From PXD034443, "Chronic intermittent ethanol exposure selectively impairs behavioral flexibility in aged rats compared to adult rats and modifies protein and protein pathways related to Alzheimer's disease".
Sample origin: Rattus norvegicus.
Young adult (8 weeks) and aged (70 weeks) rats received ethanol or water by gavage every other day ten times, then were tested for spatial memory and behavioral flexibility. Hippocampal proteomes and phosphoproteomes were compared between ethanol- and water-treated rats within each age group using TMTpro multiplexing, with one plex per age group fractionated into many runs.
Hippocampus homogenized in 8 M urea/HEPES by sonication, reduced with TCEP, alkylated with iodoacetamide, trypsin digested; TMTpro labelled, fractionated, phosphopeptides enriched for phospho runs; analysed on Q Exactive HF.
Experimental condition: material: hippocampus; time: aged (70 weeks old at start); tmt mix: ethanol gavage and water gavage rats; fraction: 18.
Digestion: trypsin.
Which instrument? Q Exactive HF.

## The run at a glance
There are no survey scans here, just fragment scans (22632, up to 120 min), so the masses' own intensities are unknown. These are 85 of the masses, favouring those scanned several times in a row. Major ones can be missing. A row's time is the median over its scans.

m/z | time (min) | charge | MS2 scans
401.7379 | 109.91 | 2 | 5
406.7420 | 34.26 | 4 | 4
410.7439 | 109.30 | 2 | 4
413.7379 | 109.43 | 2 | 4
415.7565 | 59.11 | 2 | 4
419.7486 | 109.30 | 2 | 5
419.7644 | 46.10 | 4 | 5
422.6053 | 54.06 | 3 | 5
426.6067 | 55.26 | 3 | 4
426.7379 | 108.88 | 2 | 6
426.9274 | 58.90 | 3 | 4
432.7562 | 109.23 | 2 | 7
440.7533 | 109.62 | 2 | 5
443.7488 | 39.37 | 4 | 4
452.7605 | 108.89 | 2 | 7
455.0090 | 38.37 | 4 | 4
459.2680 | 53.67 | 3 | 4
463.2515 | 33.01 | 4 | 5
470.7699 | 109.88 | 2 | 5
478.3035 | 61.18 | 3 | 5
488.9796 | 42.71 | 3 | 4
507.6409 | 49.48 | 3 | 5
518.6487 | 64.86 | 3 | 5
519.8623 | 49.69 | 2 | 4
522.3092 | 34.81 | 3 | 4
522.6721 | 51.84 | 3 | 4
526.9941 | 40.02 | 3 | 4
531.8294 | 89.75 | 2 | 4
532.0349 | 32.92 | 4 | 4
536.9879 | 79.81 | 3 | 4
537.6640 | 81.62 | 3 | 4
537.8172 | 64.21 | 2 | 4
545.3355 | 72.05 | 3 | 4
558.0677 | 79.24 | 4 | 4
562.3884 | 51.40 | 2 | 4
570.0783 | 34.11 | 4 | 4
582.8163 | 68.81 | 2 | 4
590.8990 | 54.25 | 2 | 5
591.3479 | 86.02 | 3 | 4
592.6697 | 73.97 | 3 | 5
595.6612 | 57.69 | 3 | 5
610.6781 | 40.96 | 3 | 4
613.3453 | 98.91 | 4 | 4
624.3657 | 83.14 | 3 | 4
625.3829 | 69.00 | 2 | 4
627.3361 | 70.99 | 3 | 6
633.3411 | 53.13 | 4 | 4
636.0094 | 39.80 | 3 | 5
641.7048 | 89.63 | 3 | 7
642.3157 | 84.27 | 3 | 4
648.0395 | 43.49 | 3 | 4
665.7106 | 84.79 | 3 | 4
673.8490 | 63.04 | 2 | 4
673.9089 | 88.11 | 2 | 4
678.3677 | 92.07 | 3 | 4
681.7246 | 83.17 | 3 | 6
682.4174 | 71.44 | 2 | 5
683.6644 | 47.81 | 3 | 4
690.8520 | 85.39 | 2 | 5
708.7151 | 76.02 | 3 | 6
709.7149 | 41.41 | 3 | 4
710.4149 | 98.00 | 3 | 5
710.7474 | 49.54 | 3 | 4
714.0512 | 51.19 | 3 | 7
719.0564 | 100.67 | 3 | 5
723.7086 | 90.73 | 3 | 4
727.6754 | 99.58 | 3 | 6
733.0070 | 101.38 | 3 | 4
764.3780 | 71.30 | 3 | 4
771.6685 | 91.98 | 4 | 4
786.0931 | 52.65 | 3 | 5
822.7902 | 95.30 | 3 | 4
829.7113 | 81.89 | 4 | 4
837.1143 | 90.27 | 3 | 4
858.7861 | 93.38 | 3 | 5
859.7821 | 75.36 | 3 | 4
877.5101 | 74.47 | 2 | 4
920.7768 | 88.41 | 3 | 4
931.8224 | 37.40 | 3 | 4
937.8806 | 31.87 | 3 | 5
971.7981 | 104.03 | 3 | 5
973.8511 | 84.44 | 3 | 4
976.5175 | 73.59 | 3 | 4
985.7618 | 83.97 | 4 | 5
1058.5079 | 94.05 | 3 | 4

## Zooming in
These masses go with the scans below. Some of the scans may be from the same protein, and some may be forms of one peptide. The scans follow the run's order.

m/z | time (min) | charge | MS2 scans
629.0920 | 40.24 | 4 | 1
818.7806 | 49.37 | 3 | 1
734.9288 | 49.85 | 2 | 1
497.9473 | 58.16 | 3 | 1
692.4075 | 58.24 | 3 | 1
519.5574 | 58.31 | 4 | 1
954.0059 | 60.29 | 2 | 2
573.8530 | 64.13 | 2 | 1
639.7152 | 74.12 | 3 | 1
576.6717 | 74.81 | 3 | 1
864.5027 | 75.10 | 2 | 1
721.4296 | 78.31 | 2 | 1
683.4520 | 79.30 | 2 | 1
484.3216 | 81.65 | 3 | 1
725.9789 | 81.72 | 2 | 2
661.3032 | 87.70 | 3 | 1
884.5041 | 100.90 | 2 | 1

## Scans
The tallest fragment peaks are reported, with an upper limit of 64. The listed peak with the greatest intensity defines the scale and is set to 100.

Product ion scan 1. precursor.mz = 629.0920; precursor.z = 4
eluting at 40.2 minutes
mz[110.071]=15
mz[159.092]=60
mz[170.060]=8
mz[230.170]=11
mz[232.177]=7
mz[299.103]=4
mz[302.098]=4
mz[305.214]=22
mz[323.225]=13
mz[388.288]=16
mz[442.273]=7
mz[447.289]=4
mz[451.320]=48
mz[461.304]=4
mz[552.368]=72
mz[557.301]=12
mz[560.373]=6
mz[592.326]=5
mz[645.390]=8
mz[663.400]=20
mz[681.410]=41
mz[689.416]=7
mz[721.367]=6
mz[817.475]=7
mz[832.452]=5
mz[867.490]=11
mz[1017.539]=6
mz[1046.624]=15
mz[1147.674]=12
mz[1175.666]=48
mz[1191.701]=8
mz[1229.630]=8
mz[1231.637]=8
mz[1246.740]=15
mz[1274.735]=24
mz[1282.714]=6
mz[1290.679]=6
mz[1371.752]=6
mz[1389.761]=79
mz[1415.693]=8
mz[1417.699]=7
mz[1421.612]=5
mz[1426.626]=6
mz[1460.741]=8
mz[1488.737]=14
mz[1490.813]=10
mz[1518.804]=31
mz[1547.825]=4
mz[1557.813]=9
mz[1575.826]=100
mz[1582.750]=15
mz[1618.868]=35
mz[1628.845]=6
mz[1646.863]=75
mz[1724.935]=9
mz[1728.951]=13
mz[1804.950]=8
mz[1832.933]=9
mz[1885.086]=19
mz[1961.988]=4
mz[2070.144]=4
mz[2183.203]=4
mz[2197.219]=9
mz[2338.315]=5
Interpreted peaks: {"451.320": "y1", "552.368": "y2", "681.410": "y3", "867.490": "y4", "442.273": "b1", "557.301": "b2", "1046.624": "b4", "1175.666": "b5", "1274.735": "b6", "1389.761": "b7", "1518.804": "b8", "1575.826": "b9", "1646.863": "b10", "1832.933": "b11", "1961.988": "b12", "663.400": "y3-H2O", "1371.752": "b7-H2O", "1557.813": "b9-H2O", "1628.845": "b10-H2O", "1147.674": "a5", "1246.740": "a6", "1490.813": "a8", "1547.825": "a9", "1618.868": "a10", "1804.950": "a11", "302.098": "int(DEG)", "110.071": "imm(H)", "159.092": "imm(W)", "305.214": "intact tag"}
Sequences that fit:
1. (+304.21)-HDGK(+304.21)EVDEGAWETK(+304.21) | 99%

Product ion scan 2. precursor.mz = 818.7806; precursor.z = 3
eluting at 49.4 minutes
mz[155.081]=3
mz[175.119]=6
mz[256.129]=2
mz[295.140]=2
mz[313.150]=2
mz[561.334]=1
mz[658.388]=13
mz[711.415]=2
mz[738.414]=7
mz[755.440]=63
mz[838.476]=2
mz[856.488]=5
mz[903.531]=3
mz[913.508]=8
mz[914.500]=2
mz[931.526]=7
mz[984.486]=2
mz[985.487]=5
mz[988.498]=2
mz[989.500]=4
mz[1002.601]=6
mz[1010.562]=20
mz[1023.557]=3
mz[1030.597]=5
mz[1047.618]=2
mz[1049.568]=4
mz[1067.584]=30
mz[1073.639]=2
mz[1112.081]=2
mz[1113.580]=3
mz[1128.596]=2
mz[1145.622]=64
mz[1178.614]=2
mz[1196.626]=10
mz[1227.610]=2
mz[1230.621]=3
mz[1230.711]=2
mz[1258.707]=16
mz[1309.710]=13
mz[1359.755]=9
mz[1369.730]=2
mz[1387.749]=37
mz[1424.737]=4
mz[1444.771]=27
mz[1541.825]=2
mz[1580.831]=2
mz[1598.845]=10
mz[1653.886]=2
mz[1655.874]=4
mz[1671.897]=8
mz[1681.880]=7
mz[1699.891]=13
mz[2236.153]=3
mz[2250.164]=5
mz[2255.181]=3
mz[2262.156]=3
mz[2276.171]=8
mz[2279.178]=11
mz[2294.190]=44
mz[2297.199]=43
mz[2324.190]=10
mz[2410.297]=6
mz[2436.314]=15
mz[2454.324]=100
Interpreted peaks: {"175.119": "y1", "561.334": "y5", "658.388": "y6", "755.440": "y7", "856.488": "y8", "913.508": "y9", "1010.562": "y10", "1067.584": "y11", "1196.626": "y12", "1309.710": "y13", "1424.737": "y14", "931.526": "b6", "1030.597": "b7", "1145.622": "b8", "1258.707": "b9", "1387.749": "b10", "1444.771": "b11", "1541.825": "b12", "1598.845": "b13", "1699.891": "b14", "738.414": "y7-NH3", "838.476": "y8-H2O", "1049.568": "y11-H2O", "1178.614": "y12-H2O", "914.500": "b6-NH3", "1128.596": "b8-NH3", "1369.730": "b10-H2O", "1580.831": "b13-H2O", "1681.880": "b14-H2O", "903.531": "a6", "1002.601": "a7", "1230.711": "a9", "1359.755": "a10", "1671.897": "a14", "2454.324": "p", "155.081": "int(GP)", "256.129": "int(PGT)", "295.140": "int(PSQ-H2O)", "313.150": "int(PSQ)"}
Sequences that fit:
1. (+304.21)-SR(+14.02)GPSQVDLEGPGTPPTTLAR | 80%

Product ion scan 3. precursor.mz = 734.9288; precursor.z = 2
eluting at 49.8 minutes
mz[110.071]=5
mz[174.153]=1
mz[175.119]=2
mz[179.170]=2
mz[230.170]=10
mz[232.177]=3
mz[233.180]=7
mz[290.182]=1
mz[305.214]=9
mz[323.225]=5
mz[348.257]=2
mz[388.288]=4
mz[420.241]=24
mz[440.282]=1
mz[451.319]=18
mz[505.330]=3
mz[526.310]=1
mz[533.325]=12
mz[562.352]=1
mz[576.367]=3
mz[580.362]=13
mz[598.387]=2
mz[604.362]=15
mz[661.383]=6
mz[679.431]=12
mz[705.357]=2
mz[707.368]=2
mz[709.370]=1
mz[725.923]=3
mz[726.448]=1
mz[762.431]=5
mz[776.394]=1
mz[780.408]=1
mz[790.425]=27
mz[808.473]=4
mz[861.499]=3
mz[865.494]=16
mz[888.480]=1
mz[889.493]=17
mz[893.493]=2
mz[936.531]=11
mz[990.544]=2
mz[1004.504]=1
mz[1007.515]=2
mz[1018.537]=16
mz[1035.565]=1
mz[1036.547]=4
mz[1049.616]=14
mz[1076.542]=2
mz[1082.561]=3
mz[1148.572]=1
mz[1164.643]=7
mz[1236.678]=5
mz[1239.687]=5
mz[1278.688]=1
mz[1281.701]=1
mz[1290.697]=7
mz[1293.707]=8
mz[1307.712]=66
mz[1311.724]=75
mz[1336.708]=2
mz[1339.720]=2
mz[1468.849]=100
Interpreted peaks: {"451.319": "y1", "580.362": "y2", "679.431": "y3", "808.473": "y4", "865.494": "y5", "936.531": "y6", "1049.616": "y7", "420.241": "b1", "533.325": "b2", "604.362": "b3", "661.383": "b4", "790.425": "b5", "889.493": "b6", "1018.537": "b7", "562.352": "y2-H2O", "505.330": "a2", "576.367": "a3", "762.431": "a5", "861.499": "a6", "990.544": "a7", "725.923": "p-H2O++", "1468.849": "p", "305.214": "intact tag"}
Sequences that fit:
1. (+304.21)-DLAGEVEK(+304.21) | 99%

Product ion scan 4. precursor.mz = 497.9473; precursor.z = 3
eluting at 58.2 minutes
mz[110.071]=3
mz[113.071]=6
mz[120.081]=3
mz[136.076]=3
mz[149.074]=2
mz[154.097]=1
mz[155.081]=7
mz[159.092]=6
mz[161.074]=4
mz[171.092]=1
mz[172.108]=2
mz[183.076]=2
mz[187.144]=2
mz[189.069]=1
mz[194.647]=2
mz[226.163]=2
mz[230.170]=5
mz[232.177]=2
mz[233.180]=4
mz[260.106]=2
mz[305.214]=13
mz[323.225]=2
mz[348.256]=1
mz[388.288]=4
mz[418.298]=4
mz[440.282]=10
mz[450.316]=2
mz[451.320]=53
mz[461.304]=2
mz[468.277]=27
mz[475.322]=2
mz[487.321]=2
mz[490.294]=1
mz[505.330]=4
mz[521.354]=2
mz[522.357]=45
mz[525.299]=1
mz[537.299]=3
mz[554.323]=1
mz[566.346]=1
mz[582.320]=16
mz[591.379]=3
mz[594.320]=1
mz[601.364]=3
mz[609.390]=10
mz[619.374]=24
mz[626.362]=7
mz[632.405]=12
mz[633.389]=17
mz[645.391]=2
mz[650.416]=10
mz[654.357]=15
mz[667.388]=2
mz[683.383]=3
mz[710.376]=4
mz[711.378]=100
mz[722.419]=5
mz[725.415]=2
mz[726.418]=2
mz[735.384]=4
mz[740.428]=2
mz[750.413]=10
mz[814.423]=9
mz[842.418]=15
Interpreted peaks: {"451.320": "y1", "226.163": "y1++", "522.357": "y2", "650.416": "y3", "468.277": "b1", "654.357": "b2", "711.378": "b3", "842.418": "b4", "505.330": "y2-NH3", "632.405": "y3-H2O", "633.389": "y3-NH3", "440.282": "a1", "626.362": "a2", "683.383": "a3", "814.423": "a4", "161.074": "int(GM-CO)", "189.069": "int(GM)", "260.106": "int(MQ)", "136.076": "imm(Y)", "159.092": "imm(W)", "305.214": "intact tag"}
Sequences that fit:
1. (+304.21)-YWGMQAK(+304.21) | 99%

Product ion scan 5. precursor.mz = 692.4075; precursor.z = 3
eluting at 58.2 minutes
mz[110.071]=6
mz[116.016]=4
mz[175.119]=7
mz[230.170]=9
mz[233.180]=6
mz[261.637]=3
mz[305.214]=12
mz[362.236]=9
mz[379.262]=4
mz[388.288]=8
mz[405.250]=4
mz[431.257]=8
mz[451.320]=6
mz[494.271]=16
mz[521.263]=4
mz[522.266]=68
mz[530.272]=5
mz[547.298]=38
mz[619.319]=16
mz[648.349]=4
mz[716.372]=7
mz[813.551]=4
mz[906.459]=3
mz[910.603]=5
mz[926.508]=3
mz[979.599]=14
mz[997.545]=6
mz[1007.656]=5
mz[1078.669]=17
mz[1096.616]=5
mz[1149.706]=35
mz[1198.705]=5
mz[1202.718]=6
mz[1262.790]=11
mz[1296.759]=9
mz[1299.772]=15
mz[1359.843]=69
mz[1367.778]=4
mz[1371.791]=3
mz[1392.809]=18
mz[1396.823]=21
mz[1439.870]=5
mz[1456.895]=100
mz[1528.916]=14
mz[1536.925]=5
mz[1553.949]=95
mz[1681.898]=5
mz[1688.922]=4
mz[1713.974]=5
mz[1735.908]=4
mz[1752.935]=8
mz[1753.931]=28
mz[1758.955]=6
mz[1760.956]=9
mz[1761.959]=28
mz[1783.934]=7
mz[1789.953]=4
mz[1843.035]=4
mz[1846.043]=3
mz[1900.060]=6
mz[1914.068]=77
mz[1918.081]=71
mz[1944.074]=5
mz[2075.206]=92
Interpreted peaks: {"175.119": "y1", "547.298": "y5", "979.599": "y6", "1078.669": "y7", "1149.706": "y8", "1262.790": "y9", "1359.843": "y10", "1456.895": "y11", "1553.949": "y12", "1713.974": "y13", "362.236": "b1", "522.266": "b2", "619.319": "b3", "716.372": "b4", "926.508": "b6", "997.545": "b7", "1096.616": "b8", "1528.916": "b9", "530.272": "y5-NH3", "1439.870": "y11-NH3", "1536.925": "y12-NH3", "494.271": "a2", "2075.206": "p", "405.250": "int(PPPI)", "813.551": "int(PIAVK(+304.21))", "910.603": "int(PPIAVK(+304.21))", "305.214": "intact tag"}
Sequences that fit:
1. (+304.21)-GC(+57.02)PPPIAVK(+304.21)PAFGR | 99%

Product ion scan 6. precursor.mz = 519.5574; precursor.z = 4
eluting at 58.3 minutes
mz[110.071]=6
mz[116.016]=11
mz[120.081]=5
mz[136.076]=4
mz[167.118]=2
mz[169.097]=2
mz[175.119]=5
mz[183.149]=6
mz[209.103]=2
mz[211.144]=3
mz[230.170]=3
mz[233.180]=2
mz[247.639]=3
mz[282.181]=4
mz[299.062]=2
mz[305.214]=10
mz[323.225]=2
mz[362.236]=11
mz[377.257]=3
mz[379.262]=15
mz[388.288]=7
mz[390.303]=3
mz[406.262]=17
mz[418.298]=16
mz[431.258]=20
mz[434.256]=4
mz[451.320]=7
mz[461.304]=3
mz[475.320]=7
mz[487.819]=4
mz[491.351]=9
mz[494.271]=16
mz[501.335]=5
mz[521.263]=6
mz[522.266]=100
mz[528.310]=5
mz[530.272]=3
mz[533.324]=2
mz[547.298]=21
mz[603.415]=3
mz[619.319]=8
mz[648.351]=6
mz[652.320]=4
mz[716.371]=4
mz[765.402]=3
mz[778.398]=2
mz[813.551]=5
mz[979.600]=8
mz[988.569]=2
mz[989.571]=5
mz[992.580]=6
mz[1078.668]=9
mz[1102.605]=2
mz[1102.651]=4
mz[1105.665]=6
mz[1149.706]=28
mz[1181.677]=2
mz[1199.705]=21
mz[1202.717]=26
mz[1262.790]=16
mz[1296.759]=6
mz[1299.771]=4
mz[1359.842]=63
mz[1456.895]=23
Same neutral mass as scan 5, at another charge and at about the same time. Recurring here: that scan's y1, y5, y6, y7, y8, y9, y10 and y11.
Interpreted peaks: {"175.119": "y1", "547.298": "y5", "979.600": "y6", "1078.668": "y7", "1149.706": "y8", "1262.790": "y9", "1359.842": "y10", "1456.895": "y11", "362.236": "b1", "522.266": "b2", "619.319": "b3", "716.371": "b4", "530.272": "y5-NH3", "494.271": "a2", "169.097": "int(PA)", "183.149": "int(PI-CO)", "211.144": "int(PI)", "282.181": "int(PIA)", "603.415": "int(AVK(+304.21))", "813.551": "int(PIAVK(+304.21))", "120.081": "imm(F)", "305.214": "intact tag"}
Sequences that fit:
1. (+304.21)-GC(+57.02)PPPIAVK(+304.21)PAFGR | 99%

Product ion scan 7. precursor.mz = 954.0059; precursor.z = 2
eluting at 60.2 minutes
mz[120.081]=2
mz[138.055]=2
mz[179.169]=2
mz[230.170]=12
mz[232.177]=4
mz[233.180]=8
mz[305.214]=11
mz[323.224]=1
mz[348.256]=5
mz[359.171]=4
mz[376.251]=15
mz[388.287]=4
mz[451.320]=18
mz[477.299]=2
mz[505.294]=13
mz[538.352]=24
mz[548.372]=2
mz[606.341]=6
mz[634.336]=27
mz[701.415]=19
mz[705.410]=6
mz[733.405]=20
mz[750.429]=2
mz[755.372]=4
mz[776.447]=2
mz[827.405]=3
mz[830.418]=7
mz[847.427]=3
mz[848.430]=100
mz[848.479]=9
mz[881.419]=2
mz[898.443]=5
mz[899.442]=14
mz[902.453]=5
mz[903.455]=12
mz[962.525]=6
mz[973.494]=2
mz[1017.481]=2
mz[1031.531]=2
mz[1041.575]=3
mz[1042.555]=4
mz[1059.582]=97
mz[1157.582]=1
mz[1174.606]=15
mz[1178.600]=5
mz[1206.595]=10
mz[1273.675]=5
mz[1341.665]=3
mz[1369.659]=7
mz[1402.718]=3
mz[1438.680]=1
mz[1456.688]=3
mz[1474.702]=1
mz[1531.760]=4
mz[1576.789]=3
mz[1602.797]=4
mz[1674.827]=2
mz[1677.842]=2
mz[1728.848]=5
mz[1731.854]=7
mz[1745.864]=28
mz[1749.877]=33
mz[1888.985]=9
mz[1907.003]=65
Interpreted peaks: {"451.320": "y1", "538.352": "y2", "701.415": "y3", "848.479": "y4", "962.525": "y5", "1059.582": "y6", "1174.606": "y7", "1273.675": "y8", "1402.718": "y9", "1531.760": "y10", "376.251": "b1", "505.294": "b2", "634.336": "b3", "733.405": "b4", "848.430": "b5", "1206.595": "b8", "1369.659": "b9", "1456.688": "b10", "1041.575": "y6-H2O", "1042.555": "y6-NH3", "1157.582": "y7-NH3", "830.418": "b5-H2O", "1438.680": "b10-H2O", "348.256": "a1", "477.299": "a2", "606.341": "a3", "705.410": "a4", "1178.600": "a8", "1341.665": "a9", "1907.003": "p", "359.171": "int(PNF)", "120.081": "imm(F)", "305.214": "intact tag"}
Sequences that fit:
1. (+304.21)-AEEVDPNFYSK(+304.21) | 99%

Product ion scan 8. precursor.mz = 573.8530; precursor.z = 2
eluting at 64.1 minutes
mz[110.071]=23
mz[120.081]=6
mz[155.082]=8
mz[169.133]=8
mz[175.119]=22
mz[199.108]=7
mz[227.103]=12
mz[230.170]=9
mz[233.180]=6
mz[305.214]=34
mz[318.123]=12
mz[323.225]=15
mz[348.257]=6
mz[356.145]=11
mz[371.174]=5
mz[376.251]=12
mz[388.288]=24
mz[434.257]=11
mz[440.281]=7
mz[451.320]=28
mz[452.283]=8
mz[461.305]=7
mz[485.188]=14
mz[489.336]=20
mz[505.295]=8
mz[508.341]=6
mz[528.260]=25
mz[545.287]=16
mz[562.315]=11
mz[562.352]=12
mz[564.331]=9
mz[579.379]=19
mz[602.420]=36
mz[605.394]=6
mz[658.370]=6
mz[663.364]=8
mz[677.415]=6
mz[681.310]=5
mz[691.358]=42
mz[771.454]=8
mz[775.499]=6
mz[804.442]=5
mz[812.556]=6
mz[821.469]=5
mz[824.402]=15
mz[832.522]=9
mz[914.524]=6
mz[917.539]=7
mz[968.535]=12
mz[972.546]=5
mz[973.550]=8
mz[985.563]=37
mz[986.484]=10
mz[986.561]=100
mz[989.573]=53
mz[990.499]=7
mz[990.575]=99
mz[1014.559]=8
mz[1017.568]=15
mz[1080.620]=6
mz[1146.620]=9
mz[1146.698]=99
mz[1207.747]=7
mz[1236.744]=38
Interpreted peaks: {"175.119": "y1", "545.287": "y4", "658.370": "y5", "771.454": "y6", "376.251": "b1", "489.336": "b2", "602.420": "b3", "812.556": "b5", "318.123": "y2-NH3", "528.260": "y4-NH3", "348.257": "a1", "1146.698": "p", "305.214": "intact tag"}
Sequences that fit:
1. (+304.21)-ALLPLC(+57.02)R | 95%

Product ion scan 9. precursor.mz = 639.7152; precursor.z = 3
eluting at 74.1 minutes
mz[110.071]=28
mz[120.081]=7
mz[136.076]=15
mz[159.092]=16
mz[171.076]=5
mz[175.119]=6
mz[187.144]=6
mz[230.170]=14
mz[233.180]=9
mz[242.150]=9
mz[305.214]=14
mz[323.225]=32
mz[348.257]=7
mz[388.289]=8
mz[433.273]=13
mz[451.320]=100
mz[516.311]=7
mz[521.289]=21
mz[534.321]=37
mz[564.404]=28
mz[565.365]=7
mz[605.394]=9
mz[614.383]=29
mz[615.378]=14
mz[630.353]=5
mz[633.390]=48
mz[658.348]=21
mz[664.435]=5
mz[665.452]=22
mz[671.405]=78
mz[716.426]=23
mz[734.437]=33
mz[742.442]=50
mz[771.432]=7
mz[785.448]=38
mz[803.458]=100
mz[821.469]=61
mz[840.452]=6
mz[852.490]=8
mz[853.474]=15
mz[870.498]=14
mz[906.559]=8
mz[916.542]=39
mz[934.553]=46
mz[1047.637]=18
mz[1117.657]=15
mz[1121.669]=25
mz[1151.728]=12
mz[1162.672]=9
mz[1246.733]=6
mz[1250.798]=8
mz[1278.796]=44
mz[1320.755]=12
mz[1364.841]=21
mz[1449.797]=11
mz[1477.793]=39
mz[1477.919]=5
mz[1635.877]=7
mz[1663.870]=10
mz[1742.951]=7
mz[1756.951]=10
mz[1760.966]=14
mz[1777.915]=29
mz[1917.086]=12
Interpreted peaks: {"451.320": "y1", "614.383": "y2", "671.405": "y3", "742.442": "y4", "870.498": "y5", "433.273": "b1", "534.321": "b2", "633.390": "b3", "734.437": "b4", "821.469": "b5", "934.553": "b6", "1047.637": "b7", "1246.733": "b9", "853.474": "y5-NH3", "516.311": "b2-H2O", "615.378": "b3-H2O", "716.426": "b4-H2O", "803.458": "b5-H2O", "916.542": "b6-H2O", "1449.797": "b11-NH3", "605.394": "a3", "906.559": "a6", "242.150": "int(LQ)", "136.076": "imm(Y)", "305.214": "intact tag"}
Sequences that fit:
1. (+304.21)-QTVTSLLQAGYK(+304.21) | 99%

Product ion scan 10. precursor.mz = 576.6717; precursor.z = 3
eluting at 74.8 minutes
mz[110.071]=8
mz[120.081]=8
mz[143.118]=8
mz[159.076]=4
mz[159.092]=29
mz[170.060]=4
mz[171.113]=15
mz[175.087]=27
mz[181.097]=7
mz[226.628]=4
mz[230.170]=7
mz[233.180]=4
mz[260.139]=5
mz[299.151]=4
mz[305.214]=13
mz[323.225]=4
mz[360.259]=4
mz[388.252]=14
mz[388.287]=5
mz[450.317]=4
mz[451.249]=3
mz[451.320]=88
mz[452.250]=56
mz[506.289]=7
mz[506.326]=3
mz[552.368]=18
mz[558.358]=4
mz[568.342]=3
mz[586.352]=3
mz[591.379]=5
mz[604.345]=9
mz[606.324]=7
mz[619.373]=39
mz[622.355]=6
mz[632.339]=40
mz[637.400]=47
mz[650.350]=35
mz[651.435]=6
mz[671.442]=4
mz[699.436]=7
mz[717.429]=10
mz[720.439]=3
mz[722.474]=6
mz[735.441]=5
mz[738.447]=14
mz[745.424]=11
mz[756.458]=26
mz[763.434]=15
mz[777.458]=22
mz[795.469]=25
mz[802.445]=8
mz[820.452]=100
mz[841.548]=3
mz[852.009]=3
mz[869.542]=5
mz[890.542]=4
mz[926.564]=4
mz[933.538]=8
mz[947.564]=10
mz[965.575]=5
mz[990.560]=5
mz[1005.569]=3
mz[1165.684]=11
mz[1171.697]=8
Interpreted peaks: {"451.320": "y1", "637.400": "y2", "738.447": "y3", "795.469": "y4", "965.575": "y6", "452.250": "b1", "650.350": "b3", "763.434": "b4", "820.452": "b5", "933.538": "b6", "990.560": "b7", "720.439": "y3-H2O", "777.458": "y4-H2O", "890.542": "y5-H2O", "947.564": "y6-H2O", "586.352": "b3-CH4SO", "632.339": "b3-H2O", "699.436": "b4-CH4SO", "745.424": "b4-H2O", "756.458": "b5-CH4SO", "802.445": "b5-H2O", "869.542": "b6-CH4SO", "926.564": "b7-CH4SO", "622.355": "a3", "735.441": "a4", "143.118": "int(LG-CO)", "159.076": "int(GT)", "171.113": "int(LG)", "159.092": "imm(W)", "305.214": "intact tag"}
Sequences that fit:
1. (+304.21)-M(+15.99)PTLGLGTWK(+304.21) | 99%

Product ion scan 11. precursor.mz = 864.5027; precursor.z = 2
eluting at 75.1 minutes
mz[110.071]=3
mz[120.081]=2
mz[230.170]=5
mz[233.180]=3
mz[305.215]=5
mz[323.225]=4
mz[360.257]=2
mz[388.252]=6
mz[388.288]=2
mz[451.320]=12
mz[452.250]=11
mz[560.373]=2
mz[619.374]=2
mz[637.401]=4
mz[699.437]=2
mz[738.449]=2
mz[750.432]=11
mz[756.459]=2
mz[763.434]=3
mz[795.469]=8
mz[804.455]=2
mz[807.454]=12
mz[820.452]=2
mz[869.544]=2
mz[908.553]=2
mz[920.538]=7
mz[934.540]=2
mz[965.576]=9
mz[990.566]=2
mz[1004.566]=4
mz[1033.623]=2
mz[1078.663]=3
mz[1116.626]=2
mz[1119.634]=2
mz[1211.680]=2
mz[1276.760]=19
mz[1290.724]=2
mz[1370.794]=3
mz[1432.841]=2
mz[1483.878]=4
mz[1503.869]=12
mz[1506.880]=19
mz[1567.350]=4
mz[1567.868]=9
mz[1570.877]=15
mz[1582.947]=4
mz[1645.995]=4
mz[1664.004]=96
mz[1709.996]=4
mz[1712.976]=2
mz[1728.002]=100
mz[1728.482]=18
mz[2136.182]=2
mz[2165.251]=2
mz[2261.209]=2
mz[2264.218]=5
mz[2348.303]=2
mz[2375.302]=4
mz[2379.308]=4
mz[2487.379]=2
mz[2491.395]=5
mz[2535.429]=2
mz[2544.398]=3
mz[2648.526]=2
Same neutral mass as scan 10, in a different charge state and at about the same time. Recurring here: scan 10's b4, b5, b7, y1, y2, y3, y4 and y6.
Interpreted peaks: {"451.320": "y1", "637.401": "y2", "738.449": "y3", "795.469": "y4", "908.553": "y5", "965.576": "y6", "1078.663": "y7", "1276.760": "y9", "452.250": "b1", "763.434": "b4", "820.452": "b5", "990.566": "b7", "699.437": "b4-CH4SO", "756.459": "b5-CH4SO", "869.544": "b6-CH4SO", "1728.002": "p", "305.215": "intact tag"}
Sequences that fit:
1. (+304.21)-M(+15.99)PTLGLGTWK(+304.21) | 99%

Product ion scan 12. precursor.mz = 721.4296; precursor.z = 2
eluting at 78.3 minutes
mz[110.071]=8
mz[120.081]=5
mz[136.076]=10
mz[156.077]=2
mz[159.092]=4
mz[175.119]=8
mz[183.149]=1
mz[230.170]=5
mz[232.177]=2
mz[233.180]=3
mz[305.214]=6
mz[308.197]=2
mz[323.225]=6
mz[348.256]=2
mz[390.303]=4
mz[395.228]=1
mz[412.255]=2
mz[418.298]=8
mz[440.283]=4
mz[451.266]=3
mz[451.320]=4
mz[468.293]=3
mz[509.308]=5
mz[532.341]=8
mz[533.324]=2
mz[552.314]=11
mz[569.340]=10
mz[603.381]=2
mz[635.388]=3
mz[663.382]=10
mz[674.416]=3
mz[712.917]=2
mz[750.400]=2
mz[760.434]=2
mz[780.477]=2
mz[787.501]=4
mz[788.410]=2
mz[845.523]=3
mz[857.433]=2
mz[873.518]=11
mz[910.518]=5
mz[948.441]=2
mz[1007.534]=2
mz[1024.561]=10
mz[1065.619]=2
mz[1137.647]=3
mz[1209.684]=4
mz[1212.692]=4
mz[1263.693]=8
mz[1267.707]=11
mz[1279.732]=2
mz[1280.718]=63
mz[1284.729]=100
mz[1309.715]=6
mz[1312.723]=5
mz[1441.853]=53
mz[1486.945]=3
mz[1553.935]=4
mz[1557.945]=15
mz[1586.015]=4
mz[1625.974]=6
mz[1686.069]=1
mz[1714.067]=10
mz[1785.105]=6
Interpreted peaks: {"175.119": "y1", "569.340": "y5", "910.518": "y8", "1024.561": "y9", "418.298": "b1", "532.341": "b2", "663.382": "b3", "760.434": "b4", "873.518": "b5", "552.314": "y5-NH3", "1007.534": "y9-NH3", "390.303": "a1", "635.388": "a3", "845.523": "a5", "712.917": "p-NH3++", "1441.853": "p", "305.214": "intact tag"}
Sequences that fit:
1. (+304.21)-LNMPLPPISR | 99%

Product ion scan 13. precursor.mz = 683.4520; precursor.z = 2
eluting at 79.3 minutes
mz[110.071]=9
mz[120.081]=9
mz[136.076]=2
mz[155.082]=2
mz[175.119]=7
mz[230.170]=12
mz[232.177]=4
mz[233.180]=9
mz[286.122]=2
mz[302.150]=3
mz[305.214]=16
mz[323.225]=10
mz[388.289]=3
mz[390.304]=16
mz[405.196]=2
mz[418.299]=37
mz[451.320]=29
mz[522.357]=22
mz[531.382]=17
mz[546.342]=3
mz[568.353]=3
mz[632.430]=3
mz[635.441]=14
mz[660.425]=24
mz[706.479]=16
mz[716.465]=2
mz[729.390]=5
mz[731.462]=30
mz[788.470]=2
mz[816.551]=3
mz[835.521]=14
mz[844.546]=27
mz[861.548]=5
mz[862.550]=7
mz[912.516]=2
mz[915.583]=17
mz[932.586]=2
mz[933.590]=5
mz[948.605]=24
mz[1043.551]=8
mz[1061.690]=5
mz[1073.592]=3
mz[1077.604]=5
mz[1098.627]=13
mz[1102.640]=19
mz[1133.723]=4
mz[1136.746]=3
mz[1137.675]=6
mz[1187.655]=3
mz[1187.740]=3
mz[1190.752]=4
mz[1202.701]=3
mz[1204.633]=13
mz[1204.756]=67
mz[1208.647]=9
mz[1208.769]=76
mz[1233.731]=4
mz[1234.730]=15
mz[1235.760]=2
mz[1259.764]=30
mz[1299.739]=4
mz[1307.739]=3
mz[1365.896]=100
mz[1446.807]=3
Interpreted peaks: {"451.320": "y1", "522.357": "y2", "635.441": "y3", "706.479": "y4", "835.521": "y5", "948.605": "y6", "418.299": "b1", "531.382": "b2", "660.425": "b3", "731.462": "b4", "844.546": "b5", "915.583": "b6", "390.304": "a1", "632.430": "a3", "816.551": "a5", "1365.896": "p", "305.214": "intact tag"}
Sequences that fit:
1. (+304.21)-ILEALAK(+304.21) | 99%

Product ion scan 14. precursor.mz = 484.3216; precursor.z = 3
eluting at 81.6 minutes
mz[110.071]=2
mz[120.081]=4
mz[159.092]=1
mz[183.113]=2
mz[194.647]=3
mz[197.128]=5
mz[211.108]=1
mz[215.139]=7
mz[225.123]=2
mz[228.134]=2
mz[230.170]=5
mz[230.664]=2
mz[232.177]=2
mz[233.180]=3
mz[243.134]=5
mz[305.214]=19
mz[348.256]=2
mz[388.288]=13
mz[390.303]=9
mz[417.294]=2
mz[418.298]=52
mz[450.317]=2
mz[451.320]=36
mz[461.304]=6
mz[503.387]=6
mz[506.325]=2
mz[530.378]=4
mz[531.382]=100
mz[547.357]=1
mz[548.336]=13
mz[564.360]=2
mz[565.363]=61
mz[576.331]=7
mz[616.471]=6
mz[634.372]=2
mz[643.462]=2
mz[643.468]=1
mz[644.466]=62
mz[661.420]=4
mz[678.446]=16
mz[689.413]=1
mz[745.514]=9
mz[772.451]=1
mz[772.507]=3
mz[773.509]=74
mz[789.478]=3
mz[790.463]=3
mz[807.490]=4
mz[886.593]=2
Interpreted peaks: {"451.320": "y1", "565.363": "y2", "678.446": "y3", "807.490": "y4", "418.298": "b1", "531.382": "b2", "644.466": "b3", "773.509": "b4", "886.593": "b5", "548.336": "y2-NH3", "661.420": "y3-NH3", "789.478": "y4-H2O", "790.463": "y4-NH3", "390.303": "a1", "503.387": "a2", "616.471": "a3", "745.514": "a4", "215.139": "int(LE-CO)", "225.123": "int(LE-H2O)", "228.134": "int(LN)", "243.134": "int(LE)", "305.214": "intact tag"}
Sequences that fit:
1. (+304.21)-LLLELNK(+304.21) | 65%
2. (+304.21)-LLLEINK(+304.21) | 35%
These differ only by I and L, which have the same mass.

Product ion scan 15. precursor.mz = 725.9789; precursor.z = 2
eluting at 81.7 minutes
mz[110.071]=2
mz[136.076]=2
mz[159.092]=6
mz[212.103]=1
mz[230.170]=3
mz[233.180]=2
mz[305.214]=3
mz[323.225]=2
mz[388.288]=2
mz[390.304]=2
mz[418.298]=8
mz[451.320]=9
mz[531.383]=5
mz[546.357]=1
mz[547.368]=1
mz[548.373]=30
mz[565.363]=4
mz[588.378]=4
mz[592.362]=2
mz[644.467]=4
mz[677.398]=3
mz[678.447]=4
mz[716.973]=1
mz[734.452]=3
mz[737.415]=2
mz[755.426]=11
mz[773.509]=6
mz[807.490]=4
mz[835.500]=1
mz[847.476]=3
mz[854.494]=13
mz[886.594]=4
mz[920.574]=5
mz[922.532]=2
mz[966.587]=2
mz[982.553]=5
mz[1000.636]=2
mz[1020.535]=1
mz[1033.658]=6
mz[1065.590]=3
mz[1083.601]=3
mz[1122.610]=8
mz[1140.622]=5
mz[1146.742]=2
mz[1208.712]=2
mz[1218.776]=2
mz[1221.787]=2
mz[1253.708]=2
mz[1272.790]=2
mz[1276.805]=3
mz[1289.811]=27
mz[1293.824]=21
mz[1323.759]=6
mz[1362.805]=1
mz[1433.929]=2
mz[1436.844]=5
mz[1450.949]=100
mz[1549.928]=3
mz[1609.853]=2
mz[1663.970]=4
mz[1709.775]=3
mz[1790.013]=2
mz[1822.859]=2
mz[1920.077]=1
Interpreted peaks: {"451.320": "y1", "565.363": "y2", "678.447": "y3", "807.490": "y4", "920.574": "y5", "1033.658": "y6", "418.298": "b1", "531.383": "b2", "644.467": "b3", "773.509": "b4", "886.594": "b5", "1000.636": "b6", "390.304": "a1", "716.973": "p-H2O++", "1450.949": "p", "305.214": "intact tag"}
Sequences that fit:
1. (+304.21)-LLLELNK(+304.21) | 65%
2. (+304.21)-LLLEINK(+304.21) | 35%
These differ only by I and L, which have the same mass.

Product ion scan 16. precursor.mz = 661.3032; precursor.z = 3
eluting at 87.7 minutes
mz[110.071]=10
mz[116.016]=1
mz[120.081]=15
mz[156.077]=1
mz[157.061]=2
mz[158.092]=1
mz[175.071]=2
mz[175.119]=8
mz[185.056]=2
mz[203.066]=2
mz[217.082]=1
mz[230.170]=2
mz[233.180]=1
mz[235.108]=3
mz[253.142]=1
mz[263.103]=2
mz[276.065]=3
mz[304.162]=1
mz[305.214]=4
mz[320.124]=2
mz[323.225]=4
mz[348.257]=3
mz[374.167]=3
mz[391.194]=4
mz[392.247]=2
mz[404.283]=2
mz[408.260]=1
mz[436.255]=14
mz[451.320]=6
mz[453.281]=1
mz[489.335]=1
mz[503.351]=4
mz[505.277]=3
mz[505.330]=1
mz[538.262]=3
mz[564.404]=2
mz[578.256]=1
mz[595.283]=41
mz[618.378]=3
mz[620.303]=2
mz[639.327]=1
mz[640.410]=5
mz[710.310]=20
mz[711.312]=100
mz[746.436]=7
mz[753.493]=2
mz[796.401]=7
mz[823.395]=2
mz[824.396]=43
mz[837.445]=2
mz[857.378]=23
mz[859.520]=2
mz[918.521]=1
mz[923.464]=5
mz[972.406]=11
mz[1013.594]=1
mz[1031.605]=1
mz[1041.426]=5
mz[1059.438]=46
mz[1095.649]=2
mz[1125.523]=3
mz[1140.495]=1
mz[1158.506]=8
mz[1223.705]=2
Interpreted peaks: {"175.119": "y1", "304.162": "y2", "391.194": "y3", "538.262": "y4", "595.283": "y5", "710.310": "y6", "857.378": "y7", "972.406": "y8", "1059.438": "y9", "1158.506": "y10", "436.255": "b1", "711.312": "b3", "824.396": "b4", "923.464": "b5", "1125.523": "b7", "158.092": "y1-NH3", "374.167": "y3-NH3", "578.256": "y5-NH3", "1041.426": "y9-H2O", "1140.495": "y10-H2O", "408.260": "a1", "796.401": "a4", "175.071": "int(SD-CO)", "185.056": "int(SD-H2O)", "203.066": "int(SD)", "217.082": "int(SE)", "235.108": "int(FS)", "263.103": "int(DF)", "276.065": "int(C(+57.02)D)", "320.124": "int(FDG)", "120.081": "imm(F)", "305.214": "intact tag"}
Sequences that fit:
1. (+304.21)-MC(+57.02)DLVSDFDGFSER | 99%

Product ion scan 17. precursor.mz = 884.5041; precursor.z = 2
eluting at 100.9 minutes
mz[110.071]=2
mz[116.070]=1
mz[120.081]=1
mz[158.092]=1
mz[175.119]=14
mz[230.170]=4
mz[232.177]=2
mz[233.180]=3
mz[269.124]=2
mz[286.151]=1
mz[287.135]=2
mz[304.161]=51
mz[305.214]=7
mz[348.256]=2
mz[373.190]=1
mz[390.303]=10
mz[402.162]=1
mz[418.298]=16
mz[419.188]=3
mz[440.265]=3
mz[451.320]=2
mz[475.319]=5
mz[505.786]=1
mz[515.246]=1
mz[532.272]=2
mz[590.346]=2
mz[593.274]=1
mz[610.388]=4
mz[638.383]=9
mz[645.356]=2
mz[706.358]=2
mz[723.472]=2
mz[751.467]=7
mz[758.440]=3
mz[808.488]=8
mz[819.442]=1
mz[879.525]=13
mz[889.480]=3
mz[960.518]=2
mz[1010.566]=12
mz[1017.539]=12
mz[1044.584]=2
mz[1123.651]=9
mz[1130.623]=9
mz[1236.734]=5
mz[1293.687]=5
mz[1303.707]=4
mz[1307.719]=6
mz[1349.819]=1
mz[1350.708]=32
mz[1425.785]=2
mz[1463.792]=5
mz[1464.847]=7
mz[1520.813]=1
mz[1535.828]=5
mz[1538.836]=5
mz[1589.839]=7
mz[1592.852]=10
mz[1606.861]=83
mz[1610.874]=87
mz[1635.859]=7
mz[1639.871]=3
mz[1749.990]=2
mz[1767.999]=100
Interpreted peaks: {"175.119": "y1", "304.161": "y2", "419.188": "y3", "532.272": "y4", "645.356": "y5", "758.440": "y6", "889.480": "y7", "960.518": "y8", "1017.539": "y9", "1130.623": "y10", "1293.687": "y11", "1350.708": "y12", "418.298": "b1", "475.319": "b2", "638.383": "b3", "751.467": "b4", "808.488": "b5", "879.525": "b6", "1010.566": "b7", "1123.651": "b8", "1236.734": "b9", "1349.819": "b10", "1464.847": "b11", "158.092": "y1-NH3", "286.151": "y2-H2O", "287.135": "y2-NH3", "402.162": "y3-NH3", "515.246": "y4-NH3", "390.303": "a1", "610.388": "a3", "723.472": "a4", "1767.999": "p", "373.190": "int(LGAM)", "305.214": "intact tag"}
Sequences that fit:
1. (+304.21)-IGYLGAMLLLDER | 99%

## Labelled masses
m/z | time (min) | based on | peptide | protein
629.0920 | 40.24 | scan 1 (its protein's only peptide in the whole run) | (+304.21)-HDGK(+304.21)EVDEGAWETK(+304.21) | Mtdh (rests on one peptide)
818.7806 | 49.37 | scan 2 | (+304.21)-SR(+14.02)GPSQVDLEGPGTPPTTLAR (uncertain) | Pitpnm1, if the peptide is right
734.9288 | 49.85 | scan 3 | (+304.21)-DLAGEVEK(+304.21) | Ap1g1
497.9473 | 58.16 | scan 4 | (+304.21)-YWGMQAK(+304.21) | Pitpnm1
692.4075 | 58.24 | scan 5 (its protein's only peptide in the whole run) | (+304.21)-GC(+57.02)PPPIAVK(+304.21)PAFGR | Tjp2 (rests on one peptide)
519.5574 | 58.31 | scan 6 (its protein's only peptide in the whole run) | (+304.21)-GC(+57.02)PPPIAVK(+304.21)PAFGR | Tjp2 (rests on one peptide)
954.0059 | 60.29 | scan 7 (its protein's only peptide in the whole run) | (+304.21)-AEEVDPNFYSK(+304.21) | Rmdn1 (rests on one peptide)
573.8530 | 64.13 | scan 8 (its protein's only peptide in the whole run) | (+304.21)-ALLPLC(+57.02)R | Dusp15 (rests on one peptide)
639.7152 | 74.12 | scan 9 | (+304.21)-QTVTSLLQAGYK(+304.21) | F2
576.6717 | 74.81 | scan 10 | (+304.21)-M(+15.99)PTLGLGTWK(+304.21) | Akr1b1
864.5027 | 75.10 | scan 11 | (+304.21)-M(+15.99)PTLGLGTWK(+304.21) | Akr1b1
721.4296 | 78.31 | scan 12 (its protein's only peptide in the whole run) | (+304.21)-LNMPLPPISR | Alg10b (rests on one peptide)
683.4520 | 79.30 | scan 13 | (+304.21)-ILEALAK(+304.21) | Prex2
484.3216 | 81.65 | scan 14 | (+304.21)-LLLELNK(+304.21) (I or L uncertain) | Prex2
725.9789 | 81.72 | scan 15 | (+304.21)-LLLELNK(+304.21) (I or L uncertain) | Prex2
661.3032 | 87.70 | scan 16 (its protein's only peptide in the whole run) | (+304.21)-MC(+57.02)DLVSDFDGFSER | Adss2 (rests on one peptide)
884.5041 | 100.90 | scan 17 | (+304.21)-IGYLGAMLLLDER | Ap1g1

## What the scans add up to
- Scans 3 and 17: 2 peptides of AP-1 complex subunit gamma (Ap1g1, A0A8I5Y697). These scans cover residues 112-124 and 165-172 of its 850 residues.
- Scans 13, 14 and 15: 2 peptides of Phosphatidylinositol-3,4,5-trisphosphate-dependent Rac exchange factor 2 (Prex2, A0ABK0L6V7). These scans cover residues 124-130 and 844-850 of its 1598 residues.